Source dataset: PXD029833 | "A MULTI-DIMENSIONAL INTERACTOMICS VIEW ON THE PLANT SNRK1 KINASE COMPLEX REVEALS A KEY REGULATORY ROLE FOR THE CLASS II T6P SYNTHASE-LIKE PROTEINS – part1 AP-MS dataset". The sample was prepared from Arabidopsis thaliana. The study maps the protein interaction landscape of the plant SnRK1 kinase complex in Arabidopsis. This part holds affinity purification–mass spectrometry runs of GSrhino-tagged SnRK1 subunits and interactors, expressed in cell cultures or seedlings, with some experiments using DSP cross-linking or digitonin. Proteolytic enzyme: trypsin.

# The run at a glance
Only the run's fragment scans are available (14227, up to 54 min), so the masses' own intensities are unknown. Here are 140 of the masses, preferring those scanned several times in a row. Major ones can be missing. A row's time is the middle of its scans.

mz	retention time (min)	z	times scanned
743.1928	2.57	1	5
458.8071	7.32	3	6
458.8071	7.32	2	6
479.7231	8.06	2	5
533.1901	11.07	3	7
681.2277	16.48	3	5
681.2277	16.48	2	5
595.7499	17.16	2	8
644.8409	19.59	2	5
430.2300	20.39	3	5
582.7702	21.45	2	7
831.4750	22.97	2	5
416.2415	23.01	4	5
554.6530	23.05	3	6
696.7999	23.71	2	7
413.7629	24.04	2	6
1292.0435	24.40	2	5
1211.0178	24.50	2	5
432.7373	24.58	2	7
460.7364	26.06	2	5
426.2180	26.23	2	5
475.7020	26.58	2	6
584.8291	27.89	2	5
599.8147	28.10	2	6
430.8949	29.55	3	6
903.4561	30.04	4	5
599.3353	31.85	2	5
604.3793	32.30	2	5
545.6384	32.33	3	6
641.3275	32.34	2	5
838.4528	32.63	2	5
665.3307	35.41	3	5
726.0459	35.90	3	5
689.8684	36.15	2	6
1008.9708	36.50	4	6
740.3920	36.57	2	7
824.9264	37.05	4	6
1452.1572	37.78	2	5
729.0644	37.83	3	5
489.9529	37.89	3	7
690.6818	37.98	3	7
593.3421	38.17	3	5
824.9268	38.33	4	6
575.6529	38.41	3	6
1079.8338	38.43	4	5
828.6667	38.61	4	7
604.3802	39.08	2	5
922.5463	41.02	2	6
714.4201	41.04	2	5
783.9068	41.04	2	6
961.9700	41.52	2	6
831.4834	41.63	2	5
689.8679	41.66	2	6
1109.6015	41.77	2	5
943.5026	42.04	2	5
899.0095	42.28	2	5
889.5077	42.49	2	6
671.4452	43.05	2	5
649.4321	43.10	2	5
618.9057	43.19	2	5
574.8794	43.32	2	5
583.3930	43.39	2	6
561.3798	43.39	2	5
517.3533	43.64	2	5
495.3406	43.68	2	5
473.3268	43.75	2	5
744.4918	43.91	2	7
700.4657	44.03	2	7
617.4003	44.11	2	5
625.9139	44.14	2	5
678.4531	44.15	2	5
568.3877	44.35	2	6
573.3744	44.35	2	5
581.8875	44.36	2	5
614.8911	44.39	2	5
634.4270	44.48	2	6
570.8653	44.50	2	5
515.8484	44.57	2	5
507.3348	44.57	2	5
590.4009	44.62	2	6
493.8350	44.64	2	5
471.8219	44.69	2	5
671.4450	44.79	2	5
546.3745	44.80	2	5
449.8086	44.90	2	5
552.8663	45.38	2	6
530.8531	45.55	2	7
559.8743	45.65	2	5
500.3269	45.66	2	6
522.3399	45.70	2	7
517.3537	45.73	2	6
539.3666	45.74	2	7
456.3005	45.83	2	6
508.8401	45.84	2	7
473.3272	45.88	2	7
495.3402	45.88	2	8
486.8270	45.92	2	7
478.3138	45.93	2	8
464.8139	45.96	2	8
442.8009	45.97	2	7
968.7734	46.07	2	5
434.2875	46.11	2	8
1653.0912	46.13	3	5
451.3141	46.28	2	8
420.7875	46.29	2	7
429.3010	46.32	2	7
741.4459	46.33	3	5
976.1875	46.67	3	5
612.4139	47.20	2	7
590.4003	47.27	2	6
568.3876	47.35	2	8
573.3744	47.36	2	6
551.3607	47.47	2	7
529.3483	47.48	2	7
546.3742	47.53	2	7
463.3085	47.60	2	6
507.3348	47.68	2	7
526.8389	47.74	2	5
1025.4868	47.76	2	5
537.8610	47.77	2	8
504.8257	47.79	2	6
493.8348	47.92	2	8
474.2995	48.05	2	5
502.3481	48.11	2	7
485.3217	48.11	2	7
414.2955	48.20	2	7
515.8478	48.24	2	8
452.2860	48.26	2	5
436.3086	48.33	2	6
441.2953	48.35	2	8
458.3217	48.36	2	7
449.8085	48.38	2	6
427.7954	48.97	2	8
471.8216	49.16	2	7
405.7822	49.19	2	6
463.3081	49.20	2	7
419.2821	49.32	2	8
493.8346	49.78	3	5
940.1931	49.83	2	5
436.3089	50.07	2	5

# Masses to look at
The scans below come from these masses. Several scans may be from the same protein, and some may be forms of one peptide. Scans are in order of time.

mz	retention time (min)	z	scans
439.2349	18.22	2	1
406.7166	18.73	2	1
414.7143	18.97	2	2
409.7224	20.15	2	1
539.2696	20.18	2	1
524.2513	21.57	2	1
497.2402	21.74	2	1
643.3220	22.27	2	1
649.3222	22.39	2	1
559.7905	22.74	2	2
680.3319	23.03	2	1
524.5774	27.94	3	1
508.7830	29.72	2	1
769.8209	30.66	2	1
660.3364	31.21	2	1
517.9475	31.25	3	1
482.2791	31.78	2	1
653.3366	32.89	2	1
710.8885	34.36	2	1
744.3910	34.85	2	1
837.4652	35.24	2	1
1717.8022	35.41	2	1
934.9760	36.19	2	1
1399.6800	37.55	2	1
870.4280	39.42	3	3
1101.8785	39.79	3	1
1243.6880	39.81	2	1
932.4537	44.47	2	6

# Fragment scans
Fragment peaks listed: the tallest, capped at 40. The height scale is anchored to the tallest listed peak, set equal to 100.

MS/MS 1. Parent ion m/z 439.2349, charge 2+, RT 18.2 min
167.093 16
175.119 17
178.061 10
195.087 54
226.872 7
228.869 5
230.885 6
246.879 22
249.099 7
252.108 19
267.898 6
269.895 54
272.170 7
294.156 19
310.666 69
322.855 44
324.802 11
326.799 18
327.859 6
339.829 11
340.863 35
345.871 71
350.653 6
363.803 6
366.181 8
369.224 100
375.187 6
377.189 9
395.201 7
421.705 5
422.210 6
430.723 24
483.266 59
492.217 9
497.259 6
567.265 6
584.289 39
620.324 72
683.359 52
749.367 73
Possible peptides:
1) KEHNPPR, 99%
Annotated peaks: [(175.119, "y1"), (252.108, "internal HN"), (272.170, "y2"), (310.666, "y5^2"), (366.181, "y6-H2O^2"), (369.224, "y3"), (375.187, "y6^2"), (377.189, "b3-H2O"), (395.201, "b3"), (430.723, "parent-NH3^2"), (483.266, "y4"), (492.217, "b4-NH3"), (620.324, "y5"), (749.367, "y6")]
Probably co-isolated: GHVSAGHGR (2+, m/z 439.22): b2 195.087, b3 294.156, y5 497.259, y6 584.289, y7 683.359

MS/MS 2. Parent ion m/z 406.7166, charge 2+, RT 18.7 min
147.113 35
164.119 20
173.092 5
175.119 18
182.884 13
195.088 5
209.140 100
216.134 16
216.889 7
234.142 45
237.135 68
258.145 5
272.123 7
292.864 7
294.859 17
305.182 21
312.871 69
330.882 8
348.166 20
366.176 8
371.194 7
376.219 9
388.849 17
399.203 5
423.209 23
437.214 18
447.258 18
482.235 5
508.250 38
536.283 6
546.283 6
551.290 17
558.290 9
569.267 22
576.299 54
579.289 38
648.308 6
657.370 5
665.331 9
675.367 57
Possible peptides:
1) HVEAAASK, 99%
Annotated peaks: [(147.113, "y1"), (209.140, "a2"), (216.134, "y2-H2O"), (234.142, "y2"), (237.135, "b2"), (272.123, "internal EAA"), (305.182, "y3"), (348.166, "b3-H2O"), (366.176, "b3"), (371.194, "internal VEAA"), (376.219, "y4"), (437.214, "b4"), (447.258, "y5"), (508.250, "b5"), (551.290, "a6"), (558.290, "y6-H2O"), (576.299, "y6"), (579.289, "b6"), (648.308, "b7-H2O"), (675.367, "y7")]

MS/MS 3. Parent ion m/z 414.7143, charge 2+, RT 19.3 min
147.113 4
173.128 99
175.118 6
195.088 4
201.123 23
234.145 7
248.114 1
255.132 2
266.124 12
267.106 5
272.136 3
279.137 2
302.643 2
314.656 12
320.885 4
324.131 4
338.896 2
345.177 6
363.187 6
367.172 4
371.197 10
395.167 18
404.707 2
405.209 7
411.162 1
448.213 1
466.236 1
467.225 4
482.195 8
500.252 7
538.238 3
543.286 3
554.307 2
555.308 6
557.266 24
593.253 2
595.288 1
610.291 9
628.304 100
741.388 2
Possible peptides:
1) SLAGHESK, 99%
Annotated peaks: [(147.113, "y1"), (173.128, "a2"), (195.088, "internal GH"), (201.123, "b2"), (234.145, "y2"), (266.124, "internal AGH"), (279.137, "y5^2"), (314.656, "y6^2"), (324.131, "internal GHE"), (345.177, "y3-H2O"), (363.187, "y3"), (371.197, "y7^2"), (395.167, "internal AGHE"), (411.162, "internal GHES"), (466.236, "b5"), (557.266, "y5"), (595.288, "b6"), (610.291, "y6-H2O"), (628.304, "y6"), (741.388, "y7")]

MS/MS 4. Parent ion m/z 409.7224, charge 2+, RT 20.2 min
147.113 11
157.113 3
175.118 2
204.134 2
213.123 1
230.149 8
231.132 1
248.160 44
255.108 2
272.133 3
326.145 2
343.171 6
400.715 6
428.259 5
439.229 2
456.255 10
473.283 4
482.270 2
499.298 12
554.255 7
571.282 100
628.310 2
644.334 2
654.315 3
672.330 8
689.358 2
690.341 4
Possible peptides:
1) RDAIDTK, 99%
Annotated peaks: [(147.113, "y1"), (230.149, "y2-H2O"), (231.132, "y2-NH3"), (248.160, "y2"), (255.108, "b2-NH3"), (272.133, "b2"), (326.145, "b3-NH3"), (343.171, "b3"), (400.715, "parent-H2O^2"), (428.259, "a4"), (439.229, "b4-NH3"), (456.255, "b4"), (554.255, "b5-NH3"), (571.282, "b5"), (644.334, "a6"), (654.315, "b6-H2O"), (672.330, "b6")]

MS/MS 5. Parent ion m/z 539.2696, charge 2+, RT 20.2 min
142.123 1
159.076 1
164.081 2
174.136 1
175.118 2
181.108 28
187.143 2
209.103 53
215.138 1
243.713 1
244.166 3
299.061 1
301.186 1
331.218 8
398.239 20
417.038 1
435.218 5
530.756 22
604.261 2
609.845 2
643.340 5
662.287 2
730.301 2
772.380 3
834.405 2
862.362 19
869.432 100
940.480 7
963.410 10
Possible peptides:
1) HAPEGSTPGPK, 99%
Annotated peaks: [(181.108, "a2"), (209.103, "b2"), (244.166, "y2"), (301.186, "y3"), (398.239, "y4"), (435.218, "y9^2"), (530.756, "parent-NH3^2"), (643.340, "y7"), (662.287, "b7-H2O"), (772.380, "y8"), (869.432, "y9"), (940.480, "y10")]

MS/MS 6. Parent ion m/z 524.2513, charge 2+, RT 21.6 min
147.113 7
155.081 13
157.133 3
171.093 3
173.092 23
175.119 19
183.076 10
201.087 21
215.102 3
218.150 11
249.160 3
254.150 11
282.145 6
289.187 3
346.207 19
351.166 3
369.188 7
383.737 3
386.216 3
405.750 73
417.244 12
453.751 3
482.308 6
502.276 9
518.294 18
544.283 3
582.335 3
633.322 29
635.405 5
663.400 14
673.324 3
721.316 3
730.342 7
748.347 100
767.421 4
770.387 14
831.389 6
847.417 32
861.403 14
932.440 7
Possible peptides:
1) EAVDDTAGAAK, 99%
Annotated peaks: [(147.113, "y1"), (173.092, "a2"), (183.076, "b2-H2O"), (201.087, "b2"), (215.102, "internal VD"), (218.150, "y2"), (282.145, "b3-H2O"), (289.187, "y3"), (346.207, "y4"), (417.244, "y5"), (518.294, "y6"), (633.322, "y7"), (730.342, "y8-H2O"), (748.347, "y8"), (847.417, "y9")]

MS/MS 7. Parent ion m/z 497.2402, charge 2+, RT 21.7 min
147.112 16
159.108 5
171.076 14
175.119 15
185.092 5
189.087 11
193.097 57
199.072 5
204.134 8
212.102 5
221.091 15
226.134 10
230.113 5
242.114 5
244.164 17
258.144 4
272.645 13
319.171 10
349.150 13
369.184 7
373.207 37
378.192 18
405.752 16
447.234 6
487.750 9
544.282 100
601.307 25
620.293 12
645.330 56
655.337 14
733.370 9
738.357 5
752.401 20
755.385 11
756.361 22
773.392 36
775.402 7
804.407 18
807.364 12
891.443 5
Possible peptides:
1) GYQTPQGSR, 99%
Annotated peaks: [(175.119, "y1"), (193.097, "a2"), (212.102, "internal QT-H2O"), (221.091, "b2"), (230.113, "internal QT"), (272.645, "y5^2"), (319.171, "y3"), (349.150, "b3"), (378.192, "y7-H2O^2"), (447.234, "y4"), (544.282, "y5"), (645.330, "y6"), (755.385, "y7-H2O"), (756.361, "y7-NH3"), (773.392, "y7")]

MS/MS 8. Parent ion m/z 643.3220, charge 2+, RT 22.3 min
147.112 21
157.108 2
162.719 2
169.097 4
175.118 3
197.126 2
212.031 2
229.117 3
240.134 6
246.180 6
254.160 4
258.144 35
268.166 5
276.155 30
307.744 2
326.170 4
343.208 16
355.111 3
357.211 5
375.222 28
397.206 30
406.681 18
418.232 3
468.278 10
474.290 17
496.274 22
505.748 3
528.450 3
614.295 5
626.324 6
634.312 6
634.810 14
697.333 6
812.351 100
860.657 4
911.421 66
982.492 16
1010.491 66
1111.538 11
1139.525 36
Possible peptides:
1) RPEEANDVVEK, 99%
Annotated peaks: [(147.112, "y1"), (229.117, "internal VE"), (254.160, "b2"), (258.144, "y2-H2O"), (276.155, "y2"), (357.211, "y3-H2O"), (375.222, "y3"), (406.681, "b7^2"), (474.290, "y4"), (505.748, "b9^2"), (634.312, "parent-H2O^2"), (634.810, "parent-NH3^2"), (697.333, "b6"), (812.351, "b7"), (911.421, "b8"), (982.492, "a9"), (1010.491, "b9"), (1111.538, "y10-H2O"), (1139.525, "b10")]

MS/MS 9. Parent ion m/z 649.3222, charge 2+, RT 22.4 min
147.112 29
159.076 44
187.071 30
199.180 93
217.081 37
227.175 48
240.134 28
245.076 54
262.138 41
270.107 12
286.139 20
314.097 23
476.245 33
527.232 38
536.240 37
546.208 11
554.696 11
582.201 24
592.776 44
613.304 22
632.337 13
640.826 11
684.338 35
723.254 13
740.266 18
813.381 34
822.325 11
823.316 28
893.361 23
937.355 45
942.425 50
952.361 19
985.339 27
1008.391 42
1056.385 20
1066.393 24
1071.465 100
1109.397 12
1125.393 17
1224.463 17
Possible peptides:
1) LLEEEAHSNQK, 99%
Annotated peaks: [(147.112, "y1"), (199.180, "a2"), (227.175, "b2"), (476.245, "y4"), (527.232, "y9-H2O^2"), (536.240, "y9^2"), (592.776, "y10^2"), (613.304, "y5"), (684.338, "y6"), (813.381, "y7"), (942.425, "y8"), (1071.465, "y9")]

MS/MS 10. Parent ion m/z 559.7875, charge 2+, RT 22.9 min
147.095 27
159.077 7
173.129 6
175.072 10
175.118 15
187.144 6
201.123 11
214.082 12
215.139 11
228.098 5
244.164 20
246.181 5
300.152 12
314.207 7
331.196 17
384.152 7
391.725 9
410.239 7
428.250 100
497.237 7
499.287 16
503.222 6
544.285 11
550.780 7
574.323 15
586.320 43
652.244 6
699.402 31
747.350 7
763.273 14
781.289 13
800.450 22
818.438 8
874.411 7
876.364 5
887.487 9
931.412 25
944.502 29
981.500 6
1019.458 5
Possible peptides:
1) SSGSTLSAPPSK, 99%
Annotated peaks: [(159.077, "internal SA"), (173.129, "internal LS-CO"), (175.072, "b2"), (187.144, "internal TL-CO"), (201.123, "internal LS"), (214.082, "b3-H2O"), (215.139, "internal TL"), (331.196, "y3"), (391.725, "y8-H2O^2"), (410.239, "y4-H2O"), (428.250, "y4"), (499.287, "y5"), (550.780, "parent-H2O^2"), (586.320, "y6"), (699.402, "y7"), (800.450, "y8"), (887.487, "y9"), (944.502, "y10")]

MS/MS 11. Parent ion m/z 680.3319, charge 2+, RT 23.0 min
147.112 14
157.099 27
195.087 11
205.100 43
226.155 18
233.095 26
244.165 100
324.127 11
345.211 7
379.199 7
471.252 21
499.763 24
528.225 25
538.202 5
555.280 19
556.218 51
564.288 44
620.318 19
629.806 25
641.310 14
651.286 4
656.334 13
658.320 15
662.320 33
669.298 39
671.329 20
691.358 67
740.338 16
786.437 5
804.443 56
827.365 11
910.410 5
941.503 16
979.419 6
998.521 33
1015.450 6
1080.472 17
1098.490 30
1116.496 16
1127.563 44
Possible peptides:
1) TMEGHIASTSTPK, 75%
2) something unlisted, 25%
Annotated peaks: [(147.112, "y1"), (195.087, "internal GH"), (205.100, "a2"), (226.155, "y2-H2O"), (233.095, "b2"), (244.165, "y2"), (324.127, "internal EGH"), (345.211, "y3"), (471.252, "y9^2"), (499.763, "y10^2"), (528.225, "a5"), (538.202, "b5-H2O"), (555.280, "y11-H2O^2"), (556.218, "b5"), (564.288, "y11^2"), (620.318, "y6"), (629.806, "y12^2"), (641.310, "a6"), (651.286, "b6-H2O"), (669.298, "b6"), (671.329, "parent-H2O^2"), (691.358, "y7"), (740.338, "b7"), (786.437, "y8-H2O"), (804.443, "y8"), (827.365, "b8"), (910.410, "b9-H2O"), (941.503, "y9"), (998.521, "y10"), (1015.450, "b10"), (1098.490, "b11-H2O"), (1116.496, "b11"), (1127.563, "y11")]

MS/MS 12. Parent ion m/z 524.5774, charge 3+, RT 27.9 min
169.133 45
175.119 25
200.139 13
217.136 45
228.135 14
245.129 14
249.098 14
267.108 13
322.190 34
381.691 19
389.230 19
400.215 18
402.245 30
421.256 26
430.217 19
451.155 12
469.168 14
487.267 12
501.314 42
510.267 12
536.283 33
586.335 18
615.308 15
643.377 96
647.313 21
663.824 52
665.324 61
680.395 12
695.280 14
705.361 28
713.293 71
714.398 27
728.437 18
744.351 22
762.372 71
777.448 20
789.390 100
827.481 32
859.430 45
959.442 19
Possible peptides:
1) MIEHSDPPEDVFR, 99%
Annotated peaks: [(175.119, "y1"), (217.136, "a2"), (245.129, "b2"), (249.098, "internal EH-H2O"), (267.108, "internal EH"), (322.190, "y2"), (381.691, "y6^2"), (421.256, "y3"), (430.217, "y7^2"), (469.168, "internal EHSD"), (536.283, "y4"), (647.313, "y5-H2O"), (665.324, "y5"), (695.280, "b6-H2O"), (713.293, "b6"), (762.372, "y6"), (859.430, "y7")]

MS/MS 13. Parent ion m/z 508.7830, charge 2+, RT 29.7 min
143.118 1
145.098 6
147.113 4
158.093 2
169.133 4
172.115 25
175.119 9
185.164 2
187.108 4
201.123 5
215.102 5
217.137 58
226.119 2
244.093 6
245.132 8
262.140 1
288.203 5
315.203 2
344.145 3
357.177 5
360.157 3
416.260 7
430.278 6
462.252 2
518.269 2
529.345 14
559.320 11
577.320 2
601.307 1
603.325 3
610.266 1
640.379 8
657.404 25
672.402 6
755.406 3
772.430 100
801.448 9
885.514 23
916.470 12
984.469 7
Possible peptides:
1) MIDQLQLR, 99%
Annotated peaks: [(158.093, "y1-NH3"), (175.119, "y1"), (217.137, "a2"), (244.093, "internal DQ"), (245.132, "b2"), (288.203, "y2"), (357.177, "internal IDQ"), (360.157, "b3"), (416.260, "y3"), (529.345, "y4"), (601.307, "b5"), (640.379, "y5-NH3"), (657.404, "y5"), (755.406, "y6-NH3"), (772.430, "y6"), (885.514, "y7")]

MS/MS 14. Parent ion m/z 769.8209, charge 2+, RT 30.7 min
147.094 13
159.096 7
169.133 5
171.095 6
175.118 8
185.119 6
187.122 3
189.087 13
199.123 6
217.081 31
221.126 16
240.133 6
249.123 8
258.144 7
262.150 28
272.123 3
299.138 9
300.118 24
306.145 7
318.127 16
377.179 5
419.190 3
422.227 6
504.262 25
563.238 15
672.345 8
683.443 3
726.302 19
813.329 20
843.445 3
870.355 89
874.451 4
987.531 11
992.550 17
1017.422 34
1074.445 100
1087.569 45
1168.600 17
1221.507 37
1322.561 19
Possible peptides:
1) SETFGFGSYGEDSR, 99%
Annotated peaks: [(175.118, "y1"), (189.087, "a2"), (217.081, "b2"), (221.126, "internal TF-CO"), (249.123, "internal TF"), (262.150, "y2"), (300.118, "b3-H2O"), (306.145, "internal TFG"), (318.127, "b3"), (377.179, "y3"), (563.238, "y5"), (726.302, "b7"), (813.329, "b8"), (870.355, "y8"), (1017.422, "y9"), (1074.445, "y10"), (1221.507, "y11"), (1322.561, "y12")]

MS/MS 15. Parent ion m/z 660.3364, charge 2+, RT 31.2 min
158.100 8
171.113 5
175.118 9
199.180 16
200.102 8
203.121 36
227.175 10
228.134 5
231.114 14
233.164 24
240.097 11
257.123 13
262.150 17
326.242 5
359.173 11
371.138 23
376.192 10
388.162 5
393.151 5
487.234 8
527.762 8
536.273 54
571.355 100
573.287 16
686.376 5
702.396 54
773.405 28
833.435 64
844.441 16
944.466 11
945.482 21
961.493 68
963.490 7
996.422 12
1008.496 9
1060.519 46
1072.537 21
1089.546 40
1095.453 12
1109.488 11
Possible peptides:
1) MVQQMMPLVSR, 99%
Annotated peaks: [(175.118, "y1"), (203.121, "a2"), (228.134, "internal VQ"), (231.114, "b2"), (257.123, "internal QQ"), (262.150, "y2"), (359.173, "b3"), (388.162, "internal QQM"), (487.234, "b4"), (536.273, "y9-H2O^2"), (571.355, "y5"), (702.396, "y6"), (833.435, "y7"), (944.466, "y8-NH3"), (961.493, "y8"), (1089.546, "y9")]

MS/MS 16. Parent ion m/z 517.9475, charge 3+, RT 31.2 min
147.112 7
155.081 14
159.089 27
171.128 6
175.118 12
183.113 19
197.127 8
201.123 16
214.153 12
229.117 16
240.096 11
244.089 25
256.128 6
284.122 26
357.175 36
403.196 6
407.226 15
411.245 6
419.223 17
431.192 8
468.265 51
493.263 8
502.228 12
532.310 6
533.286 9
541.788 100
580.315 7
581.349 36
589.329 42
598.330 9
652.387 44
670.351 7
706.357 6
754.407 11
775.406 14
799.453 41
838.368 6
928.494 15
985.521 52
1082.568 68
Possible peptides:
1) LDQLPGEFAIGHVR, 99%
Annotated peaks: [(155.081, "internal PG"), (175.118, "y1"), (201.123, "a2"), (229.117, "b2"), (284.122, "internal PGE"), (357.175, "b3"), (411.245, "y3"), (431.192, "internal PGEF"), (468.265, "y4"), (493.263, "y9^2"), (502.228, "internal PGEFA"), (541.788, "y10^2"), (581.349, "y5"), (589.329, "y11-H2O^2"), (598.330, "y11^2"), (652.387, "y6"), (799.453, "y7"), (928.494, "y8"), (985.521, "y9"), (1082.568, "y10")]

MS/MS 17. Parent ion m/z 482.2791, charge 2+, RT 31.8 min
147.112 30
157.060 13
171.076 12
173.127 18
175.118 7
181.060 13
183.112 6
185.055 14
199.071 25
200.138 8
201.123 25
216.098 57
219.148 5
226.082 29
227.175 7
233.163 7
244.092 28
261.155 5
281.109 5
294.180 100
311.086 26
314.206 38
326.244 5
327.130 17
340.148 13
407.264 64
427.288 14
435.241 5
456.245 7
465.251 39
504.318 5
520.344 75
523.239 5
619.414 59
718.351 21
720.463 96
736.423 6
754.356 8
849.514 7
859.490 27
Possible peptides:
1) NETVLLFK, 99%
Annotated peaks: [(147.112, "y1"), (173.127, "internal TV-CO"), (183.112, "internal TV-H2O"), (201.123, "internal TV"), (216.098, "a2"), (226.082, "b2-H2O"), (227.175, "internal LL"), (244.092, "b2"), (294.180, "y2"), (314.206, "internal TVL"), (326.244, "internal VLL"), (327.130, "b3-H2O"), (407.264, "y3"), (427.288, "internal TVLL"), (520.344, "y4"), (619.414, "y5"), (720.463, "y6")]

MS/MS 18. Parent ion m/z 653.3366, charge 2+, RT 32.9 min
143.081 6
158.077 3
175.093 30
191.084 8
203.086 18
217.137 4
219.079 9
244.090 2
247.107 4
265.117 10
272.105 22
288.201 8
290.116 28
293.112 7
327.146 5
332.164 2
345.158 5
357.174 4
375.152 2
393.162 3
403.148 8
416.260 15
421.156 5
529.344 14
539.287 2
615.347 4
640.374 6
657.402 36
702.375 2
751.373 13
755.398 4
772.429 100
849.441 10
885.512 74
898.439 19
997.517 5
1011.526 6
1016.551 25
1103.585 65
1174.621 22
Against scan 13, this peptide measures about 289.11 Da heavier. Recurring here: that scan's y2, y3, y4, y5, y6 and y7.
Possible peptides:
1) MASMIDQLQLR, 99%
Annotated peaks: [(191.084, "internal SM-CO"), (203.086, "b2"), (219.079, "internal SM"), (244.090, "internal DQ"), (272.105, "b3-H2O"), (288.201, "y2"), (290.116, "b3"), (332.164, "internal SMI"), (357.174, "internal IDQ"), (393.162, "a4"), (403.148, "b4-H2O"), (416.260, "y3"), (421.156, "b4"), (529.344, "y4"), (640.374, "y5-NH3"), (657.402, "y5"), (755.398, "y6-NH3"), (772.429, "y6"), (885.512, "y7"), (1016.551, "y8"), (1103.585, "y9"), (1174.621, "y10")]

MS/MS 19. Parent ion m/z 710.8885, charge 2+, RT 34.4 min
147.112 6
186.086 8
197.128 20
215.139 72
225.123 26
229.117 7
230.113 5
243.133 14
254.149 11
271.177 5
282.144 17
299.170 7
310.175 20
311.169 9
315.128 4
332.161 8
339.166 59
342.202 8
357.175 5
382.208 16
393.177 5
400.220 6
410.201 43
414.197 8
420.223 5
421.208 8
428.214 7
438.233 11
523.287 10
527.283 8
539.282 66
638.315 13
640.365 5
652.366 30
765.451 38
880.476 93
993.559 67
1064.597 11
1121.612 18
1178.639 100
Possible peptides:
1) ELGGALDLITQYK, 50%
2) ELGGALDLLTQYK, 50%
I/L variants: identical fragment masses.
Annotated peaks for the first candidate: [(147.112, "y1"), (186.086, "internal GGA"), (215.139, "a2"), (225.123, "b2-H2O"), (229.117, "internal LD"), (230.113, "internal TQ"), (243.133, "b2"), (282.144, "b3-H2O"), (299.170, "internal LGGA"), (310.175, "y2"), (339.166, "b4-H2O"), (342.202, "internal LDL"), (357.175, "b4"), (393.177, "internal TQY"), (400.220, "a5"), (410.201, "b5-H2O"), (420.223, "y3-H2O"), (421.208, "y3-NH3"), (428.214, "b5"), (438.233, "y3"), (523.287, "b6-H2O"), (539.282, "y4"), (638.315, "b7-H2O"), (652.366, "y5"), (765.451, "y6"), (880.476, "y7"), (993.559, "y8"), (1064.597, "y9"), (1121.612, "y10"), (1178.639, "y11")]

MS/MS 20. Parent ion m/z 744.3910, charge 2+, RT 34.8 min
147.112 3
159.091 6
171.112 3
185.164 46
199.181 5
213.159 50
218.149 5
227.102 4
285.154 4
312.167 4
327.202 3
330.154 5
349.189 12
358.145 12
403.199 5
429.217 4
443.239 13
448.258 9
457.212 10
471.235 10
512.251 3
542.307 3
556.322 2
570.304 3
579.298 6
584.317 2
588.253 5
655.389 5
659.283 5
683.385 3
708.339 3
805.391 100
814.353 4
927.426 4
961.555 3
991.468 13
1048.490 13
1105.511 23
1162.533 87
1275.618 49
Possible peptides:
1) VLLGGGWPEMVMAK, 99%
Annotated peaks: [(147.112, "y1"), (159.091, "immonium W"), (171.112, "internal LG"), (185.164, "a2"), (213.159, "b2"), (218.149, "y2"), (227.102, "internal PE"), (285.154, "internal LGGG"), (349.189, "y3"), (358.145, "internal PEM"), (403.199, "y7^2"), (448.258, "y4"), (457.212, "internal PEMV"), (579.298, "y5"), (588.253, "internal PEMVM"), (655.389, "a7"), (659.283, "internal PEMVMA"), (683.385, "b7"), (708.339, "y6"), (805.391, "y7"), (991.468, "y8"), (1048.490, "y9"), (1105.511, "y10"), (1162.533, "y11"), (1275.618, "y12")]

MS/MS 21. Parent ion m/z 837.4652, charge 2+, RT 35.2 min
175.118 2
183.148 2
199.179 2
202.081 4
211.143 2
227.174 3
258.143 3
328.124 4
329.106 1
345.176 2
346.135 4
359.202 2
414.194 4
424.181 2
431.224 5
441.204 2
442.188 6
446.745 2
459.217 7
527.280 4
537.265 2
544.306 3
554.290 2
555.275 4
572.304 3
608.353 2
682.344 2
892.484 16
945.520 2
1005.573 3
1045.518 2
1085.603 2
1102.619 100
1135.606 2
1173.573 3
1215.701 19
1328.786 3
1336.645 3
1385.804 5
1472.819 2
Possible peptides:
1) NSSGLLPLPLYSGLSR, 99%
Annotated peaks: [(175.118, "y1"), (183.148, "internal LP-CO"), (199.179, "internal LL-CO"), (202.081, "b2"), (211.143, "internal LP"), (227.174, "internal LL"), (258.143, "internal SGL"), (328.124, "b4-H2O"), (329.106, "b4-NH3"), (345.176, "internal SSGL"), (346.135, "b4"), (431.224, "a5"), (441.204, "b5-H2O"), (442.188, "b5-NH3"), (446.745, "y8^2"), (459.217, "b5"), (544.306, "a6"), (554.290, "b6-H2O"), (555.275, "b6-NH3"), (572.304, "b6"), (608.353, "y11^2"), (682.344, "y6"), (892.484, "y8"), (1005.573, "y9"), (1085.603, "y10-NH3"), (1102.619, "y10"), (1215.701, "y11"), (1328.786, "y12"), (1385.804, "y13")]

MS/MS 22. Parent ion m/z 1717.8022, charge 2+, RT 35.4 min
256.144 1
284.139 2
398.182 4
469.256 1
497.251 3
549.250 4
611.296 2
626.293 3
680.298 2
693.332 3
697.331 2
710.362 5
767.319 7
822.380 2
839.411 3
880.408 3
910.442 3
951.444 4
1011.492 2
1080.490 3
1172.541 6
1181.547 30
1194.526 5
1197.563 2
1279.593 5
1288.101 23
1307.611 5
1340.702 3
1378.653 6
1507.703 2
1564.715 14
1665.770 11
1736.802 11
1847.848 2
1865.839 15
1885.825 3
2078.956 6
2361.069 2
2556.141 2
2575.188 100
Possible peptides: none found

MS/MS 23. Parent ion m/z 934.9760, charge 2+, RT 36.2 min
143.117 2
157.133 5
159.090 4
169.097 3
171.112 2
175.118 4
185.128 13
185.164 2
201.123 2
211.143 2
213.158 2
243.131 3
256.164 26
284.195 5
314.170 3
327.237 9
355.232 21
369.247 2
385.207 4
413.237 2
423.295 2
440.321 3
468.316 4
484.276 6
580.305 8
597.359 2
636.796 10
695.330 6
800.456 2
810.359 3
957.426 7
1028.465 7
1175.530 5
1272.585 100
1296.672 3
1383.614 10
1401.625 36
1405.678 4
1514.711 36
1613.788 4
Possible peptides:
1) ALAVIEPFAFDDYLER, 99%
Annotated peaks: [(143.117, "internal AV-CO"), (157.133, "a2"), (171.112, "internal AV"), (175.118, "y1"), (185.128, "b2"), (185.164, "internal VI-CO"), (213.158, "internal VI"), (243.131, "internal IE"), (256.164, "b3"), (284.195, "internal LAV"), (327.237, "a4"), (355.232, "b4"), (413.237, "internal AVIE"), (440.321, "a5"), (468.316, "b5"), (580.305, "y4"), (597.359, "b6"), (636.796, "y10^2"), (695.330, "y5"), (810.359, "y6"), (957.426, "y7"), (1028.465, "y8"), (1175.530, "y9"), (1272.585, "y10"), (1383.614, "y11-H2O"), (1401.625, "y11"), (1514.711, "y12"), (1613.788, "y13")]

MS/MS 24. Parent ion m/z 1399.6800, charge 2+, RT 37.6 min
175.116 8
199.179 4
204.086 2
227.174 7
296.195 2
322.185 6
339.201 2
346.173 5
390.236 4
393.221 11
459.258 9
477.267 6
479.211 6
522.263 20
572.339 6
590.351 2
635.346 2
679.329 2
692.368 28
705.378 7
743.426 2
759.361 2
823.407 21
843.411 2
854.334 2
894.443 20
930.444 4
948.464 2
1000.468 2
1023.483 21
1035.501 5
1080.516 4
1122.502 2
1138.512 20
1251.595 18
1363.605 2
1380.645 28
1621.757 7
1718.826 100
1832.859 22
Possible peptides:
1) LIYSIDSSSNPLQELDEAMGIEAFR, 99%
Annotated peaks: [(175.116, "y1"), (199.179, "a2"), (227.174, "b2"), (322.185, "y2"), (339.201, "internal PLQ"), (390.236, "b3"), (393.221, "y3"), (459.258, "b4-H2O"), (477.267, "b4"), (479.211, "internal YSID"), (522.263, "y4"), (572.339, "b5-H2O"), (590.351, "b5"), (635.346, "y5"), (692.368, "y6"), (705.378, "b6"), (823.407, "y7"), (894.443, "y8"), (948.464, "b9-H2O"), (1023.483, "y9"), (1080.516, "b10"), (1138.512, "y10"), (1251.595, "y11"), (1363.605, "y12-NH3"), (1380.645, "y12"), (1718.826, "y15"), (1832.859, "y16")]

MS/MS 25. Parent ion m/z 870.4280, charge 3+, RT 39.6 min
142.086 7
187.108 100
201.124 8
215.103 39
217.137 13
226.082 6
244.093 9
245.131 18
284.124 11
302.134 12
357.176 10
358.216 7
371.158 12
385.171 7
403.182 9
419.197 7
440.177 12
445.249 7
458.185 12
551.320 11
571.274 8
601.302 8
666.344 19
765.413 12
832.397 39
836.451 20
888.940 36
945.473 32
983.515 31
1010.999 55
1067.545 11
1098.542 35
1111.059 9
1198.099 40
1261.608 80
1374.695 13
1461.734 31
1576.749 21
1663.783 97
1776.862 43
Possible peptides:
1) DVSSSIMLISDSIYDFAVDEFKK, 99%
Annotated peaks: [(187.108, "a2"), (201.124, "internal SI"), (215.103, "b2"), (217.137, "internal IM-CO"), (245.131, "internal IM"), (284.124, "b3-H2O"), (302.134, "b3"), (358.216, "internal IML"), (371.158, "b4-H2O"), (403.182, "internal ISDS"), (419.197, "internal SSIM"), (445.249, "internal SIML"), (458.185, "b5-H2O"), (551.320, "y4"), (571.274, "b6-H2O"), (666.344, "y5"), (765.413, "y6"), (832.397, "y14^2"), (836.451, "y7"), (888.940, "y15^2"), (945.473, "y16^2"), (983.515, "y8"), (1010.999, "y17^2"), (1067.545, "y18^2"), (1098.542, "y9"), (1111.059, "y19^2"), (1198.099, "y21^2"), (1261.608, "y10"), (1374.695, "y11"), (1461.734, "y12"), (1576.749, "y13"), (1663.783, "y14"), (1776.862, "y15")]

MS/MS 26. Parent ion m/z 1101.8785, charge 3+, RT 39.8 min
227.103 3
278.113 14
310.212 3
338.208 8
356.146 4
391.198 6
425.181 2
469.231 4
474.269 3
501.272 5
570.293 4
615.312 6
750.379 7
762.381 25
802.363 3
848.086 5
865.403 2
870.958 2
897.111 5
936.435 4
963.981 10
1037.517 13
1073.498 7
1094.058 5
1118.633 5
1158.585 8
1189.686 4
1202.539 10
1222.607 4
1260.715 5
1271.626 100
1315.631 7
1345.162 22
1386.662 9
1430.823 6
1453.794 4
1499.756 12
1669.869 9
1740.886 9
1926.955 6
Possible peptides:
1) (pyro)-QLIYNFPEELFADAGILAIEHADFEGIER, 99%
Annotated peaks: [(227.103, "internal PE"), (278.113, "internal YN"), (310.212, "a3"), (338.208, "b3"), (356.146, "internal PEE"), (391.198, "internal IYN"), (425.181, "internal YNF"), (469.231, "internal PEEL"), (474.269, "y4"), (501.272, "b4"), (615.312, "b5"), (750.379, "y6"), (762.381, "b6"), (865.403, "y7"), (870.958, "y16^2"), (936.435, "y8"), (963.981, "y18^2"), (1037.517, "y19^2"), (1073.498, "y9"), (1094.058, "y20^2"), (1158.585, "y21^2"), (1202.539, "y10"), (1271.626, "y23^2"), (1315.631, "y11"), (1345.162, "y24^2"), (1386.662, "y12"), (1499.756, "y13"), (1669.869, "y15"), (1740.886, "y16"), (1926.955, "y18")]

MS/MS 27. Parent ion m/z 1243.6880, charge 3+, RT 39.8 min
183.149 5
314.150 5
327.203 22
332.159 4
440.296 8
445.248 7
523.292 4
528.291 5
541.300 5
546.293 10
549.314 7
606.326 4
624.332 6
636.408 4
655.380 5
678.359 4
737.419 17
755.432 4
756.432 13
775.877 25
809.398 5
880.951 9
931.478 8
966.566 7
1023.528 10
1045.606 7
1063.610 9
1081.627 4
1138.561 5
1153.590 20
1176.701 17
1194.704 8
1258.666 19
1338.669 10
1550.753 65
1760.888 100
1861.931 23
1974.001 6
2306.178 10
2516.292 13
Possible peptides:
1) VVQIPVTAATTIP(ox)IPSFLTPIPDSLDTLMEFINR with an M+3 precursor, 90%
Annotated peaks: [(314.150, "internal PSF-H2O"), (327.203, "b3"), (332.159, "internal PSF"), (541.300, "internal PVTAAT"), (546.293, "internal PSFLT"), (549.314, "y4"), (636.408, "b6"), (678.359, "y5"), (775.877, "y13^2"), (809.398, "y6"), (880.951, "y15^2"), (931.478, "y16^2"), (1023.528, "y8"), (1063.610, "b11-H2O"), (1081.627, "b11"), (1138.561, "y9"), (1153.590, "y20^2"), (1176.701, "b12-H2O"), (1194.704, "b12"), (1338.669, "y11"), (1550.753, "y13"), (1760.888, "y15"), (1861.931, "y16"), (2306.178, "y20")]

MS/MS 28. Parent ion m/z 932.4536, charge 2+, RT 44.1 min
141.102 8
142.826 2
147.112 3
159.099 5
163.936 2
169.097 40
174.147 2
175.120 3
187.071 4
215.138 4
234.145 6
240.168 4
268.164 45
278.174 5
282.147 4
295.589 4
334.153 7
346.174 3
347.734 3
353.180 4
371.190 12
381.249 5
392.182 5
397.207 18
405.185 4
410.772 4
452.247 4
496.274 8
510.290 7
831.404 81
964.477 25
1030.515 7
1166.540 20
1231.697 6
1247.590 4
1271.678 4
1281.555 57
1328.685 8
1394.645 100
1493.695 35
Possible peptides: not identified

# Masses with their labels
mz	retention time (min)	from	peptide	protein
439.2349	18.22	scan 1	KEHNPPR	EMB1796
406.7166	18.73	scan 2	HVEAAASK	SKP1A
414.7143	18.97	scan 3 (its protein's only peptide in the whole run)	SLAGHESK	LIS (rests on one peptide)
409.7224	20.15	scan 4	RDAIDTK	HSP70-6 (or a close relative)
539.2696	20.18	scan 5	HAPEGSTPGPK	At4g18465
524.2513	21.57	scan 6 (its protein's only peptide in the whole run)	EAVDDTAGAAK	ADT2 (rests on one peptide)
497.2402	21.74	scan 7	GYQTPQGSR	hypothetical protein (A0A7G2EYF9)
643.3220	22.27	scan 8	RPEEANDVVEK	HIT-type Zinc finger family protein (A0A1P8B7B4)
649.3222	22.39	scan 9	LLEEEAHSNQK	At4g18465
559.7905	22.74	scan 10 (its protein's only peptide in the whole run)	SSGSTLSAPPSK	TCP8 (rests on one peptide)
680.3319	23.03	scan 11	TMEGHIASTSTPK (uncertain)	-
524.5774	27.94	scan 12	MIEHSDPPEDVFR	Ubiquitin-like domain-containing protein (Q9FH07)
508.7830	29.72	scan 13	MIDQLQLR	TIM9
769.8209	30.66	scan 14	SETFGFGSYGEDSR	hypothetical protein (A0A7G2EYF9)
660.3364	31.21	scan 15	MVQQMMPLVSR	Ubiquitin-like domain-containing protein (Q9FH07)
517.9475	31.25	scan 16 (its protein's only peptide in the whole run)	LDQLPGEFAIGHVR	ASE1 (rests on one peptide)
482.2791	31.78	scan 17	NETVLLFK	Ubiquitin-like domain-containing protein (Q9FH07)
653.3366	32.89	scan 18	MASMIDQLQLR	TIM9
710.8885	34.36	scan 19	ELGGALDLITQYK (I or L uncertain)	MED19B
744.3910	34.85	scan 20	VLLGGGWPEMVMAK	CCT2
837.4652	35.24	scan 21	NSSGLLPLPLYSGLSR	At4g18465
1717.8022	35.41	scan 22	unknown	-
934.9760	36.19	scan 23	ALAVIEPFAFDDYLER	EDA7
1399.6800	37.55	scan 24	LIYSIDSSSNPLQELDEAMGIEAFR	HIT-type Zinc finger family protein (A0A1P8B7B4)
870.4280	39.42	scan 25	DVSSSIMLISDSIYDFAVDEFKK	a variant or close relative of NYN domain-containing protein (A0A384KNX8)
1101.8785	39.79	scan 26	(pyro)-QLIYNFPEELFADAGILAIEHADFEGIER	CCT2
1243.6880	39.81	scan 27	VVQIPVTAATTIP(ox)IPSFLTPIPDSLDTLMEFINR with an M+3 precursor	Ubiquitin-like domain-containing protein (Q9FH07)
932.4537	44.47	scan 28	unknown	-

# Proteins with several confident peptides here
- Scans 5, 9 and 21: 3 peptides of Probable pre-mRNA-splicing factor ATP-dependent RNA helicase DEAH9 (At4g18465, F4JRJ6). These scans cover residues 221-231 and 294-320 of its 695 residues.
- Scans 7 and 14: 2 peptides of hypothetical protein (AT9943_LOCUS15160, A0A7G2EYF9). These scans cover residues 312-325 and 360-368 of its 931 residues.
- Scans 8 and 24: 2 peptides of HIT-type Zinc finger family protein (At4g28820, A0A1P8B7B4). These scans cover residues 67-77 and 132-156 of its 181 residues.
- Scans 12, 15, 17 and 27: 4 peptides of Ubiquitin-like domain-containing protein (Q9FH07). These scans cover residues 66-73, 253-286, 803-813 and 845-857 of its 902 residues.
- Scans 13 and 18: 2 peptides of Mitochondrial import inner membrane translocase subunit TIM9 (TIM9, Q9XGX9). These scans cover residues 20-30 of its 93 residues.
- Scans 20 and 26: 2 peptides of T-complex protein 1 subunit beta (CCT2, Q940P8). These scans cover residues 289-317 and 401-414 of its 527 residues.